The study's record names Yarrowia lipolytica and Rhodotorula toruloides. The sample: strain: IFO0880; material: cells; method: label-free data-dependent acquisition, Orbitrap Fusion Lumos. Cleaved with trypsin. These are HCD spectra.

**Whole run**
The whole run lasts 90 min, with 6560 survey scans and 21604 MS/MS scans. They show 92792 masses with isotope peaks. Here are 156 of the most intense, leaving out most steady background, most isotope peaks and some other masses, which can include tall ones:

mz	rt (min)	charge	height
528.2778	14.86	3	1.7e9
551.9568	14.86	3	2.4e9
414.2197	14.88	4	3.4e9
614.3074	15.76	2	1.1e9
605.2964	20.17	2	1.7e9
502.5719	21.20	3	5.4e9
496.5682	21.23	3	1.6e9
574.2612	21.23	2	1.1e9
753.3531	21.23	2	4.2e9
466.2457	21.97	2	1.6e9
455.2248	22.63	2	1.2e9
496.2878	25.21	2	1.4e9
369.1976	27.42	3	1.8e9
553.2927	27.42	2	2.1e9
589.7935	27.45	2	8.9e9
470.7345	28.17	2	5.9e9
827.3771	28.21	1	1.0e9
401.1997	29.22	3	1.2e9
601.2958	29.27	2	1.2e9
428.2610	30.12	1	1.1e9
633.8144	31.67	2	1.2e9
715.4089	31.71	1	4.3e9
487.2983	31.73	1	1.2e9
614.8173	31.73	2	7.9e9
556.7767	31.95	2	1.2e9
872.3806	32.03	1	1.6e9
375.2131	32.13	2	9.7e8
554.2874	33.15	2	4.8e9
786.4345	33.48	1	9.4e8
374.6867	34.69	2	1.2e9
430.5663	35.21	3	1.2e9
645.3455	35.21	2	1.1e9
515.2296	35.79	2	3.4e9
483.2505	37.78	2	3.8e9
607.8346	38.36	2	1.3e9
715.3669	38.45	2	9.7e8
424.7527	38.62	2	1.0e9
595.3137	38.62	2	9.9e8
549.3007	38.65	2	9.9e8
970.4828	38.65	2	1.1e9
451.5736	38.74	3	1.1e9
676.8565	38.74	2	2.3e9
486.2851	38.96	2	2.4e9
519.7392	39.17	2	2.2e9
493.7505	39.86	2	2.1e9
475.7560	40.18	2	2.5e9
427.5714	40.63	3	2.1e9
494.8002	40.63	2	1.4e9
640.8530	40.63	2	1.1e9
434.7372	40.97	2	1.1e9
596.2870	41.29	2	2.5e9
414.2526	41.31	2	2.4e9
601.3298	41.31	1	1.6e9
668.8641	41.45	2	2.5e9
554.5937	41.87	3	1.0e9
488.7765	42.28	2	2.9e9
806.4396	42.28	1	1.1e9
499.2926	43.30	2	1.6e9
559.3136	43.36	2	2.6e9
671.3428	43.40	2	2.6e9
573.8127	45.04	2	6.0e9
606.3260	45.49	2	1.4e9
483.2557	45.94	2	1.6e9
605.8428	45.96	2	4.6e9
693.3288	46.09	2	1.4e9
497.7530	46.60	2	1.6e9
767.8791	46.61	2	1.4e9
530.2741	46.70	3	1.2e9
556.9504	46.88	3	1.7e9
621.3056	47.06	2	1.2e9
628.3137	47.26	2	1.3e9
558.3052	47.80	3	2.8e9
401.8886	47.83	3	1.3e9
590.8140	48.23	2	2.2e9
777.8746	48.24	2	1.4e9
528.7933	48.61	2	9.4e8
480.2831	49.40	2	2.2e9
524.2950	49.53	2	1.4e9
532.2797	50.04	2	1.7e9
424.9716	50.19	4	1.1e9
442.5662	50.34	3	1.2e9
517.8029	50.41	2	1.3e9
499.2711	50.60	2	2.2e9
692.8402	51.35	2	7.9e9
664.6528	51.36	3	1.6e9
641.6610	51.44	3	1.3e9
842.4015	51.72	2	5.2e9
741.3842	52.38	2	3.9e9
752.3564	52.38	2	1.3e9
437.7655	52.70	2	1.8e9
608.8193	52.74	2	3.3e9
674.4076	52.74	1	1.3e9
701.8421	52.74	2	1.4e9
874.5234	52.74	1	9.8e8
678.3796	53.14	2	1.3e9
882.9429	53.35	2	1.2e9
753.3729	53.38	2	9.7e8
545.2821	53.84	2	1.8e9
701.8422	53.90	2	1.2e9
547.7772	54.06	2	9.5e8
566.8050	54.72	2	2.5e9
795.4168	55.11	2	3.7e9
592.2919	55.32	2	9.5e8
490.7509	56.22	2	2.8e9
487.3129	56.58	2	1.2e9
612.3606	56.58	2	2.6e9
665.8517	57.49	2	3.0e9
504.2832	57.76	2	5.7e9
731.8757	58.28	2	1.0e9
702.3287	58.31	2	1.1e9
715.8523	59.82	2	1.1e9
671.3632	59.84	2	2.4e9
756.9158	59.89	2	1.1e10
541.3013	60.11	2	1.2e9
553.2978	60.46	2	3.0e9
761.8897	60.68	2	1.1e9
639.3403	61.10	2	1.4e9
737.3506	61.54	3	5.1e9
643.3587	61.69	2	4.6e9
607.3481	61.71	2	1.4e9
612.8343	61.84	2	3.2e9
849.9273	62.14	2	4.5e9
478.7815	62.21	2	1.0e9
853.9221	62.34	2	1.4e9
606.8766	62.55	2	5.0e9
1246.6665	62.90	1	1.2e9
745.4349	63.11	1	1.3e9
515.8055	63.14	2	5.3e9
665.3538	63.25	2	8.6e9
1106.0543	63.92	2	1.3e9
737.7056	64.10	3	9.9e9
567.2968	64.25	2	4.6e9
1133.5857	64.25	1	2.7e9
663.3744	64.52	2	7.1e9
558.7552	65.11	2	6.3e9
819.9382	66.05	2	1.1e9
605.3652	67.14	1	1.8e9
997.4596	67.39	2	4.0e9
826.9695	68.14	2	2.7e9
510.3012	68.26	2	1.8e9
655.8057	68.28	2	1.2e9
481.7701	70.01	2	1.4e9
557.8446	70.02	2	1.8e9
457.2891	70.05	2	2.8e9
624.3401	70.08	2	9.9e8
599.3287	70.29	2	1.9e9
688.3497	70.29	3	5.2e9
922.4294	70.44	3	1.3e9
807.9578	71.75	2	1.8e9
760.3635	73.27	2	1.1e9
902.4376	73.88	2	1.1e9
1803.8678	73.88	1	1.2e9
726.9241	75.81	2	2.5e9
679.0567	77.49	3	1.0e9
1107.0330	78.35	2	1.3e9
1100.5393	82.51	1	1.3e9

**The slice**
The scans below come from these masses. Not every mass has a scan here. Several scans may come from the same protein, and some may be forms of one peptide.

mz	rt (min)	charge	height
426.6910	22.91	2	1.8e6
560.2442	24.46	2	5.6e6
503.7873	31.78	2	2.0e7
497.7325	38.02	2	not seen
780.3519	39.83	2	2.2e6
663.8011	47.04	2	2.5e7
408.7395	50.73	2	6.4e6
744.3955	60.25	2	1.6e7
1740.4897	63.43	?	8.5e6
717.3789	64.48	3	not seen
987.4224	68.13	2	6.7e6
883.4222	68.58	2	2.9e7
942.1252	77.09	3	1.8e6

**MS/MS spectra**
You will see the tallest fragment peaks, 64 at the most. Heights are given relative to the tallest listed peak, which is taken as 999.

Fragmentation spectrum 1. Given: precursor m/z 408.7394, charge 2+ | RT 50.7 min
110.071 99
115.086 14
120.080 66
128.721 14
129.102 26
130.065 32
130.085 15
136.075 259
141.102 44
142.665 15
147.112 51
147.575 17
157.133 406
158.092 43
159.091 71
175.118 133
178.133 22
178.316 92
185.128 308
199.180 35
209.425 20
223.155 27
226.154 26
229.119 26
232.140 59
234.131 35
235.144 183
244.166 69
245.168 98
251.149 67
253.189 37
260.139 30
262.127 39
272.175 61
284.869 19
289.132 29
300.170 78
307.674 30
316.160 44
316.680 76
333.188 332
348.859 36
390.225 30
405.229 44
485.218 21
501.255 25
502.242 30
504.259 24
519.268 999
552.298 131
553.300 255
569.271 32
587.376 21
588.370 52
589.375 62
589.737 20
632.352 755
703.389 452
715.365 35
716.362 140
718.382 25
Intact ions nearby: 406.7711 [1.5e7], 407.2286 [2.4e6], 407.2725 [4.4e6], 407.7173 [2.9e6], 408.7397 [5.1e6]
Call: LAIWTGR
Conf.: very high
Source protein: arginyltransferase (AAT19DRAFT_12516, A0A2T0AGG3)
Fragment ions: 157.13 is a2, 158.09 is y1-NH3, 159.09 is immonium W, 175.12 is y1, 185.13 is b2, 232.14 is y2, 260.14 is y4(2+), 272.18 is int(IW-CO), 300.17 is int(IW), 307.67 is y5-H2O(2+), 316.16 is y3-NH3, 316.68 is y5(2+), 333.19 is y3, 501.26 is y4-H2O, 502.24 is y4-NH3, 519.27 is y4, 632.35 is y5, 703.39 is y6

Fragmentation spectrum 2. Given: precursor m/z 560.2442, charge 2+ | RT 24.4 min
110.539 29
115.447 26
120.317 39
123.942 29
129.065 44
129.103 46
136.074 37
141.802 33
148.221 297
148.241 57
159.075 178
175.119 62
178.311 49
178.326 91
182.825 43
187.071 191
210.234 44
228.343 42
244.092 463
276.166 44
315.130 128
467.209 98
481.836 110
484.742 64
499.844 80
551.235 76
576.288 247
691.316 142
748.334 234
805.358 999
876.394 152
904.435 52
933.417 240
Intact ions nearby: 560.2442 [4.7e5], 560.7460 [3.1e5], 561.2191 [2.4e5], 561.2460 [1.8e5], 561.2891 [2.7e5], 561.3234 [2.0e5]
Call: DAGAGGDGGWTR
Conf.: very high
Source protein: FHA domain-containing protein (AAT19DRAFT_10781, A0A2S9ZY03)
Fragment ions: 129.07 is int(AG), 159.08 is a2, 175.12 is y1, 187.07 is b2, 244.09 is b3, 276.17 is y2, 315.13 is b4, 467.21 is y10(2+), 551.24 is precursor-H2O(2+), 576.29 is y5, 691.32 is y6, 748.33 is y7, 805.36 is y8, 876.39 is y9, 933.42 is y10

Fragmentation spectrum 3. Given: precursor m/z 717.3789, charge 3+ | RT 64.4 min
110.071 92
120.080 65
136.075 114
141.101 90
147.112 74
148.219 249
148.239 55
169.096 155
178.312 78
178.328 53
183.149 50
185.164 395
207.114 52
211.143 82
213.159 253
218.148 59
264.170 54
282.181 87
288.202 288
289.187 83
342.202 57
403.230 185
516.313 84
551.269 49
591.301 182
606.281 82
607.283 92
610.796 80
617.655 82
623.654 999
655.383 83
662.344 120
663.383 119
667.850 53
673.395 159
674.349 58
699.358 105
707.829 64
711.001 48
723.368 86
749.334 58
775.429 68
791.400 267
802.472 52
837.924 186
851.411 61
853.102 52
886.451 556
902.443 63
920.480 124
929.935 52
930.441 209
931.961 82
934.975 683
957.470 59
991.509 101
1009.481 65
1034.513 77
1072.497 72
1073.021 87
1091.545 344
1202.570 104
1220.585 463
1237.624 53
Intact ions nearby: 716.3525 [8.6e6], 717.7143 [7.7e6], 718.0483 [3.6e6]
Call: APLPPPDQPPLDHLSTADLR
Conf.: high
Source protein: D-arabinono-1,4-lactone oxidase (AAT19DRAFT_10490, A0A2S9ZYW5)
Fragment ions: 110.07 is immonium H, 141.10 is a2, 169.10 is b2, 264.17 is b3-H2O, 282.18 is b3, 288.20 is y2, 403.23 is y3, 623.65 is y17(3+), 662.34 is y6, 667.85 is y12(2+), 723.37 is y13-NH3(2+), 775.43 is y7, 837.92 is y15(2+), 886.45 is y16(2+), 931.96 is b18(2+), 934.98 is y17(2+), 991.51 is y18(2+)

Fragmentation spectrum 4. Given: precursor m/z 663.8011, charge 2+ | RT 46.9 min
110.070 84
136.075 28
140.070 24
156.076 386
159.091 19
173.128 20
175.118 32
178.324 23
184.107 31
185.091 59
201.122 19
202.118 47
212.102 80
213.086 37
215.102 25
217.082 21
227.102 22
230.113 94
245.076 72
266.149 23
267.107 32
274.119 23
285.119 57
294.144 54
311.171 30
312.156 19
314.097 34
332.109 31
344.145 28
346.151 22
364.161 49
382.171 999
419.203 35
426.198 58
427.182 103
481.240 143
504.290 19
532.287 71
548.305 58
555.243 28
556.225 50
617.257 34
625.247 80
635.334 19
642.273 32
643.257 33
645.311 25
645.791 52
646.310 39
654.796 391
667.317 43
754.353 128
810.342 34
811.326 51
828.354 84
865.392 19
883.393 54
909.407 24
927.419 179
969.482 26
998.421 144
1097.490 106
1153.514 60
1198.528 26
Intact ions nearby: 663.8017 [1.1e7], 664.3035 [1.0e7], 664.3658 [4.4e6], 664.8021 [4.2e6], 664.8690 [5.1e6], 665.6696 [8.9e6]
Call: QTVDESWVPEH
Conf.: very high
Source protein: BY PROTMAP: gi|472581179|gb|EMS18928.1| signal sequence receptor alpha chain [Rhodosporidium toruloides NP11] gi|647402825|emb|CDR49026.1| RHTO0S22e01552g1_1 [Rhodosporidium toruloides] (FGENESH: predicted gene_15.151, A0A0K3CMZ9)
Fragment ions: 110.07 is immonium H, 156.08 is y1, 159.09 is immonium W, 173.13 is int(TV-CO), 201.12 is int(TV), 202.12 is a2, 212.10 is b2-H2O, 213.09 is b2-NH3, 215.10 is int(VD), 217.08 is int(ES), 227.10 is int(PE), 230.11 is b2, 245.08 is int(DE), 267.11 is y2-H2O, 274.12 is int(SW), 285.12 is y2, 311.17 is b3-H2O, 312.16 is b3-NH3, 314.10 is int(DES-H2O), 332.11 is int(DES), 344.15 is int(VDE), 364.16 is y3-H2O, 382.17 is y3, 426.20 is b4-H2O, 427.18 is b4-NH3, 481.24 is y4, 555.24 is b5-H2O, 556.23 is b5-NH3, 642.27 is b6-H2O, 643.26 is b6-NH3, 654.80 is precursor-H2O(2+), 667.32 is y5, 754.35 is y6, 828.35 is b7-H2O, 865.39 is y7-H2O, 883.39 is y7, 927.42 is b8-H2O, 998.42 is y8, 1097.49 is y9, 1153.51 is b10-H2O, 1198.53 is y10

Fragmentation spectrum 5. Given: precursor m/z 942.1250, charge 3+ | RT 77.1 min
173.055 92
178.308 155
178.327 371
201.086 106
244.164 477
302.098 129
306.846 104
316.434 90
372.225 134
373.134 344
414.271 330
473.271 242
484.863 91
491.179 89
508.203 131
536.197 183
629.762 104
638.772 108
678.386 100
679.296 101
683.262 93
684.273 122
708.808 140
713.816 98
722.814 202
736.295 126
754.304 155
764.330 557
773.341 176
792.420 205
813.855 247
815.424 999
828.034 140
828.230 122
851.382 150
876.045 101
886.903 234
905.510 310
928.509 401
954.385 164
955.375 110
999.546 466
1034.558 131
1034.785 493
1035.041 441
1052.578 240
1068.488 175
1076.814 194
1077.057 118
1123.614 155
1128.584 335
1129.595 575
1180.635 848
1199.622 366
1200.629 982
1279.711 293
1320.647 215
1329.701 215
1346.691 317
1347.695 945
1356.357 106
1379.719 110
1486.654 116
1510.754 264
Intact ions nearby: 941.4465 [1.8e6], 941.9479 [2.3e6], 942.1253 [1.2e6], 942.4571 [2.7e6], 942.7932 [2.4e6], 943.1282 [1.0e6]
Call: SPGPC[Nethylmaleimide]GLEHESGPATVGAFINTYPGIK
Conf.: high
Source protein: chitin deacetylase (FGENESH: predicted gene_1.83, A0A0K3C6E6)
Fragment ions: 414.27 is y4, 629.76 is b12-H2O(2+), 638.77 is b12(2+), 678.39 is y6, 713.82 is b14-H2O(2+), 722.81 is b14(2+), 764.33 is b15-H2O(2+), 773.34 is b15(2+), 792.42 is y7, 813.86 is b16-H2O(2+), 851.38 is b17(2+), 886.90 is b18(2+), 905.51 is y8, 1034.56 is y9-H2O, 1052.58 is y9, 1123.61 is y10, 1129.60 is y22(2+), 1180.64 is y11, 1279.71 is y12, 1320.65 is y25(2+)
Apparently also in the isolation window: GDEAYFAEALGDAVTQPK, charge 2, m/z 941.45; its peaks: 173.06 is b2, 244.16 is y2, 302.10 is b3, 372.23 is y3, 373.13 is b4, 473.27 is y4, 536.20 is b5, 754.30 is b7, 815.42 is y8, 928.51 is y9, 954.39 is b9, 999.55 is y10, 1199.62 is y12, 1346.69 is y13

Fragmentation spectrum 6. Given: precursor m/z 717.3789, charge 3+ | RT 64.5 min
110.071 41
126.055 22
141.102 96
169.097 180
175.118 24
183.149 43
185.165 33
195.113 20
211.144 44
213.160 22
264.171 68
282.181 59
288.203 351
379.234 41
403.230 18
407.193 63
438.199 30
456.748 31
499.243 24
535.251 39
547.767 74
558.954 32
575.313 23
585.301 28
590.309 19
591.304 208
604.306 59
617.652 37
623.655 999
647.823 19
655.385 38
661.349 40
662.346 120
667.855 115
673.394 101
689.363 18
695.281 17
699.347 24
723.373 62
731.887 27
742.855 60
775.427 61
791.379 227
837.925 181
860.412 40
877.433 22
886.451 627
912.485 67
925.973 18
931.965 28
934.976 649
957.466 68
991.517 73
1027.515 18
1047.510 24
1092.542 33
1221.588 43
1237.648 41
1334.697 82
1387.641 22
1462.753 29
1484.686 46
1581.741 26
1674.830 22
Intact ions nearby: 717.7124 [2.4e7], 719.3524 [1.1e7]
The same precursor as scan 3 and at about the same time. Shared peaks include scan 3's y6, y7, y12(2+), y15(2+), y16(2+), y17(2+), y17(3+) and y18(2+).
Call: APLPPPDQPPLDHLSTADLR
Conf.: very high
Source protein: D-arabinono-1,4-lactone oxidase (AAT19DRAFT_10490, A0A2S9ZYW5)
Fragment ions: 110.07 is immonium H, 141.10 is a2, 169.10 is b2, 175.12 is y1, 183.15 is int(PL-CO), 195.11 is int(PP), 211.14 is int(PL), 264.17 is b3-H2O, 282.18 is b3, 288.20 is y2, 379.23 is b4, 403.23 is y3, 407.19 is int(PPPD), 438.20 is int(PPDQ), 456.75 is y8(2+), 535.25 is int(PPPDQ), 575.31 is y5, 623.66 is y17(3+), 661.35 is y18(3+), 662.35 is y6, 667.86 is y12(2+), 723.37 is y13-NH3(2+), 731.89 is y13(2+), 775.43 is y7, 837.93 is y15(2+), 886.45 is y16(2+), 912.49 is y8, 925.97 is y17-H2O(2+), 931.97 is b18(2+), 934.98 is y17(2+), 991.52 is y18(2+), 1027.52 is y9, 1237.65 is y11, 1334.70 is y12, 1462.75 is y13, 1674.83 is y15

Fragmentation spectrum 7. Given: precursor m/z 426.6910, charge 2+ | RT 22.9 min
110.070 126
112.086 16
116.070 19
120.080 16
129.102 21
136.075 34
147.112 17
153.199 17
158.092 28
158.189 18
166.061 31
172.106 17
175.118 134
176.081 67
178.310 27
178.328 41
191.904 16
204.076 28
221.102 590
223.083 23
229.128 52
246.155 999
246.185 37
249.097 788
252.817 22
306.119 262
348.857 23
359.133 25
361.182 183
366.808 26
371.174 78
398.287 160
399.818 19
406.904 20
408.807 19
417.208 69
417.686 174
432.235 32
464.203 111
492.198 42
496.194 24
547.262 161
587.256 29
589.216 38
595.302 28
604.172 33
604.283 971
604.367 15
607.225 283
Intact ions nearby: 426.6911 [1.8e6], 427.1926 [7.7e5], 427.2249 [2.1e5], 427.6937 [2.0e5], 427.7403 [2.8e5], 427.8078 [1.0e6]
Call: [Gln->pyro-Glu]-QHGWDAR
Conf.: very high
Source protein: chitin deacetylase (FGENESH: predicted gene_1.83, A0A0K3C6E6)
Fragment ions: 110.07 is immonium H, 112.09 is immonium R-NH3, 158.09 is y1-NH3, 175.12 is y1, 221.10 is a2, 229.13 is y2-NH3, 246.16 is y2, 249.10 is b2, 306.12 is b3, 359.13 is int(GWD), 361.18 is y3, 371.17 is y6(2+), 417.69 is precursor-H2O(2+), 464.20 is a4, 492.20 is b4, 496.19 is int(HGWD), 547.26 is y4, 587.26 is y5-NH3, 589.22 is b5-H2O, 604.28 is y5, 607.23 is b5

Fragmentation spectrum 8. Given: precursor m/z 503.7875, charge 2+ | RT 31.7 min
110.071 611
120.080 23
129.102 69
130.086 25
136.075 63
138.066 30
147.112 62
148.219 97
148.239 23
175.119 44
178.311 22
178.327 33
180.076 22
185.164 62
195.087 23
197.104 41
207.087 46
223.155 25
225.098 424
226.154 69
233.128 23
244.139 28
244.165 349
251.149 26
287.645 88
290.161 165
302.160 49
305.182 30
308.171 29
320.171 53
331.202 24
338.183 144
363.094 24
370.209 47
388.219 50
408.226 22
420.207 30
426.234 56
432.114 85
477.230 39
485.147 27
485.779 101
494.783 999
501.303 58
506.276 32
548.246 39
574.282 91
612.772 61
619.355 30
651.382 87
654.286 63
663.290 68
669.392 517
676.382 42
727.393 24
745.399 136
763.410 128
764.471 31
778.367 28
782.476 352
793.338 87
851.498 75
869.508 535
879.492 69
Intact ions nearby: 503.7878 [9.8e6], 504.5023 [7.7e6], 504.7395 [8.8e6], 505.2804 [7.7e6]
Call: HSLPALGSPK
Conf.: very high
Source protein: Sperm nuclear basic protein PL-I isoform PLIb (AAT19DRAFT_13498, A0A2T0AEN3)
Fragment ions: 110.07 is immonium H, 129.10 is y1-H2O, 130.09 is y1-NH3, 147.11 is y1, 197.10 is a2, 207.09 is b2-H2O, 225.10 is b2, 226.15 is y2-H2O, 244.17 is y2, 320.17 is b3-H2O, 338.18 is b3, 370.21 is y4-H2O, 388.22 is y4, 426.23 is int(PALGS), 494.78 is precursor-H2O(2+), 501.30 is y5, 506.28 is b5, 619.36 is b6, 651.38 is y7-H2O, 669.39 is y7, 676.38 is b7, 745.40 is b8-H2O, 763.41 is b8, 764.47 is y8-H2O, 782.48 is y8, 851.50 is y9-H2O, 869.51 is y9

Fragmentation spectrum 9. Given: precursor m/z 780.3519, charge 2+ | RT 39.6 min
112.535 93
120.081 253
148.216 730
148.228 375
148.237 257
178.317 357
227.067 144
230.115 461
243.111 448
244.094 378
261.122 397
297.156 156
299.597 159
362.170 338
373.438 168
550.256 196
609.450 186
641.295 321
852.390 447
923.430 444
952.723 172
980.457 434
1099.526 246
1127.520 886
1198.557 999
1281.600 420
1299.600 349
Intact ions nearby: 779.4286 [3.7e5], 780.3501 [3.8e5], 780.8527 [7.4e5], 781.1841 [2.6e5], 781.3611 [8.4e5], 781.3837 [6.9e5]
Call: AGHTGWNQAGFATQN
Conf.: high
Source protein: FAD/NAD(P)-binding domain-containing protein (AAT19DRAFT_10017, A0A2T0A1M3)
Fragment ions: 120.08 is immonium F, 230.12 is int(TQ), 243.11 is y2-H2O, 244.09 is y2-NH3, 261.12 is y2, 362.17 is y3, 641.30 is b13-H2O(2+), 852.39 is b8, 923.43 is b9, 980.46 is b10, 1099.53 is a11, 1127.52 is b11, 1198.56 is b12, 1281.60 is b13-H2O, 1299.60 is b13

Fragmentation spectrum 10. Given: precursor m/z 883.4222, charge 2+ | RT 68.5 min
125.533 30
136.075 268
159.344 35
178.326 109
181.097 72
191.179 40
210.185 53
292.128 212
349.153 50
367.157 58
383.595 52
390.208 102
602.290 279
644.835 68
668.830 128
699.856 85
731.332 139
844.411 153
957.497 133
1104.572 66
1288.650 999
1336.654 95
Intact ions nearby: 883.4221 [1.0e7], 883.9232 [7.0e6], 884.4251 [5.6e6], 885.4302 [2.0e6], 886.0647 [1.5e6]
Call: ADYQPSFLLEPDTNR
Conf.: very high
Source protein: arginyltransferase (AAT19DRAFT_12516, A0A2T0AGG3)
Fragment ions: 136.08 is immonium Y, 292.13 is int(YQ), 390.21 is y3, 602.29 is y5, 644.84 is y11(2+), 699.86 is y12-H2O(2+), 731.33 is y6, 844.41 is y7, 957.50 is y8, 1104.57 is y9, 1288.65 is y11

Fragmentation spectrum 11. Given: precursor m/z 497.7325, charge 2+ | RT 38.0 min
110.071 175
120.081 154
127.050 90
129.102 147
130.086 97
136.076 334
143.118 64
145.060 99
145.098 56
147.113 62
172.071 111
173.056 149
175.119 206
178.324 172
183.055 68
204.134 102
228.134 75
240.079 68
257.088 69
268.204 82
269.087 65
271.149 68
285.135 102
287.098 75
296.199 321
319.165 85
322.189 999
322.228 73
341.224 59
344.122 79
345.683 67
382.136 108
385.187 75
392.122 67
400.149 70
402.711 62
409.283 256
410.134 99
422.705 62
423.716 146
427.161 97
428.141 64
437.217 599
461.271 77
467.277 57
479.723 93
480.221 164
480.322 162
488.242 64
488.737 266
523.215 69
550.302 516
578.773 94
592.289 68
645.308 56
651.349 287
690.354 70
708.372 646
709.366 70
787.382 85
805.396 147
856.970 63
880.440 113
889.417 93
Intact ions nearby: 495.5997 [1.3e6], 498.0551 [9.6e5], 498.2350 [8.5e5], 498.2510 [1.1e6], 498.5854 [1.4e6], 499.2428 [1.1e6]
Call: unassigned

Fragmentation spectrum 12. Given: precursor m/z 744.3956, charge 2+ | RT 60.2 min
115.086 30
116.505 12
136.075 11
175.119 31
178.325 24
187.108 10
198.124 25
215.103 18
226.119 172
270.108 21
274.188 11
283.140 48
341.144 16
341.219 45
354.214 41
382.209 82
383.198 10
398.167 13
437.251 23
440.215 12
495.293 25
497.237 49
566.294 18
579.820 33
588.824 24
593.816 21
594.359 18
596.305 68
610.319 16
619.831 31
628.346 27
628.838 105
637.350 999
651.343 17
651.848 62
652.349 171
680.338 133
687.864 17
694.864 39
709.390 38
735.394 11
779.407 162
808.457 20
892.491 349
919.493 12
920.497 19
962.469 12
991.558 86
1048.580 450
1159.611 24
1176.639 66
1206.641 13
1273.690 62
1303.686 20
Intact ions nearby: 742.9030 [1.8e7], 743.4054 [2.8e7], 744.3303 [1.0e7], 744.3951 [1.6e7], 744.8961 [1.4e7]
Call: VDPQGVLVNEYVR
Conf.: very high
Source protein: D-arabinono-1,4-lactone oxidase (AAT19DRAFT_10490, A0A2S9ZYW5)
Fragment ions: 136.08 is immonium Y, 175.12 is y1, 187.11 is a2, 198.12 is int(PQ-CO), 215.10 is b2, 226.12 is int(PQ), 274.19 is y2, 283.14 is int(PQG), 341.14 is int(DPQ), 382.21 is int(PQGV), 398.17 is int(DPQG), 437.25 is y3, 440.22 is b4, 495.29 is int(PQGVL), 497.24 is b5, 566.29 is y4, 579.82 is y10-H2O(2+), 588.82 is y10(2+), 594.36 is int(PQGVLV), 596.31 is b6, 628.35 is y11-H2O(2+), 628.84 is y11-NH3(2+), 637.35 is y11(2+), 680.34 is y5, 694.86 is y12(2+), 709.39 is b7, 735.39 is precursor-H2O(2+), 779.41 is y6, 808.46 is b8, 892.49 is y7, 991.56 is y8, 1048.58 is y9, 1159.61 is y10-NH3, 1176.64 is y10, 1273.69 is y11

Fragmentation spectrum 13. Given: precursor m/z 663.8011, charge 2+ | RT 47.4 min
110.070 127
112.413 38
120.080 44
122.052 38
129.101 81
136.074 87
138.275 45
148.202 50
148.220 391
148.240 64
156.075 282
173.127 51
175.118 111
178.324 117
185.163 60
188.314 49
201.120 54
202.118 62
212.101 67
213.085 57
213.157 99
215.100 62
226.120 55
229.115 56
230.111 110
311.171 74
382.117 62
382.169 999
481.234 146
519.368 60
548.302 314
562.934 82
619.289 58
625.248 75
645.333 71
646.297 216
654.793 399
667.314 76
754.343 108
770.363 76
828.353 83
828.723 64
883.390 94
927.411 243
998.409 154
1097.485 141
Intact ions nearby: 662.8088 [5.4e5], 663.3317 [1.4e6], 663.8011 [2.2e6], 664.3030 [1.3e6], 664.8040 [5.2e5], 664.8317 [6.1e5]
The same precursor as scan 4 and at about the same time. The peaks in common include that scan's y1, y3, y4, y5, y6, y7, y8 and y9.
Call: QTVDESWVPEH
Conf.: very high
Source protein: BY PROTMAP: gi|472581179|gb|EMS18928.1| signal sequence receptor alpha chain [Rhodosporidium toruloides NP11] gi|647402825|emb|CDR49026.1| RHTO0S22e01552g1_1 [Rhodosporidium toruloides] (FGENESH: predicted gene_15.151, A0A0K3CMZ9)
Fragment ions: 110.07 is immonium H, 156.08 is y1, 173.13 is int(TV-CO), 201.12 is int(TV), 202.12 is a2, 212.10 is b2-H2O, 213.09 is b2-NH3, 215.10 is int(VD), 230.11 is b2, 311.17 is b3-H2O, 382.17 is y3, 481.23 is y4, 654.79 is precursor-H2O(2+), 667.31 is y5, 754.34 is y6, 828.35 is b7-H2O, 883.39 is y7, 927.41 is b8-H2O, 998.41 is y8, 1097.49 is y9

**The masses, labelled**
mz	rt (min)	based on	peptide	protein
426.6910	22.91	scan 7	[Gln->pyro-Glu]-QHGWDAR	chitin deacetylase (A0A0K3C6E6)
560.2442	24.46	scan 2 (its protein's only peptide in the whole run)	DAGAGGDGGWTR	FHA domain-containing protein (A0A2S9ZY03) (rests on one peptide)
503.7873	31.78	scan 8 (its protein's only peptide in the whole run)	HSLPALGSPK	Sperm nuclear basic protein PL-I isoform PLIb (A0A2T0AEN3) (rests on one peptide)
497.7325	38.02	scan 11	unknown	-
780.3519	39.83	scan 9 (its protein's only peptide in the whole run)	AGHTGWNQAGFATQN	FAD/NAD(P)-binding domain-containing protein (A0A2T0A1M3) (rests on one peptide)
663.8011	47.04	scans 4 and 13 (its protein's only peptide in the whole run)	QTVDESWVPEH	BY PROTMAP: gi|472581179|gb|EMS18928.1| signal sequence receptor alpha chain [Rhodosporidium toruloides NP11] gi|647402825|emb|CDR49026.1| RHTO0S22e01552g1_1 [Rhodosporidium toruloides] (A0A0K3CMZ9) (rests on one peptide)
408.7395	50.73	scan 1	LAIWTGR	arginyltransferase (A0A2T0AGG3)
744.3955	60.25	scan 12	VDPQGVLVNEYVR	D-arabinono-1,4-lactone oxidase (A0A2S9ZYW5)
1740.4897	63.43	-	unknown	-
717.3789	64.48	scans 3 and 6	APLPPPDQPPLDHLSTADLR	D-arabinono-1,4-lactone oxidase (A0A2S9ZYW5)
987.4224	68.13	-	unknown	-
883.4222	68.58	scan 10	ADYQPSFLLEPDTNR	arginyltransferase (A0A2T0AGG3)
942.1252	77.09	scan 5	SPGPC[Nethylmaleimide]GLEHESGPATVGAFINTYPGIK	chitin deacetylase (A0A0K3C6E6)

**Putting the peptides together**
- Scans 1 and 10: 2 peptides of arginyltransferase (AAT19DRAFT_12516, A0A2T0AGG3). These scans cover residues 354-368 and 498-504 of its 504 residues.
- Scans 3, 6 and 12: 2 peptides of D-arabinono-1,4-lactone oxidase (AAT19DRAFT_10490, A0A2S9ZYW5). These scans cover residues 2-21 and 618-630 of its 658 residues.
- Scans 5 and 7: 2 peptides of chitin deacetylase (FGENESH: predicted gene_1.83, A0A0K3C6E6). These scans cover residues 261-294 of its 409 residues.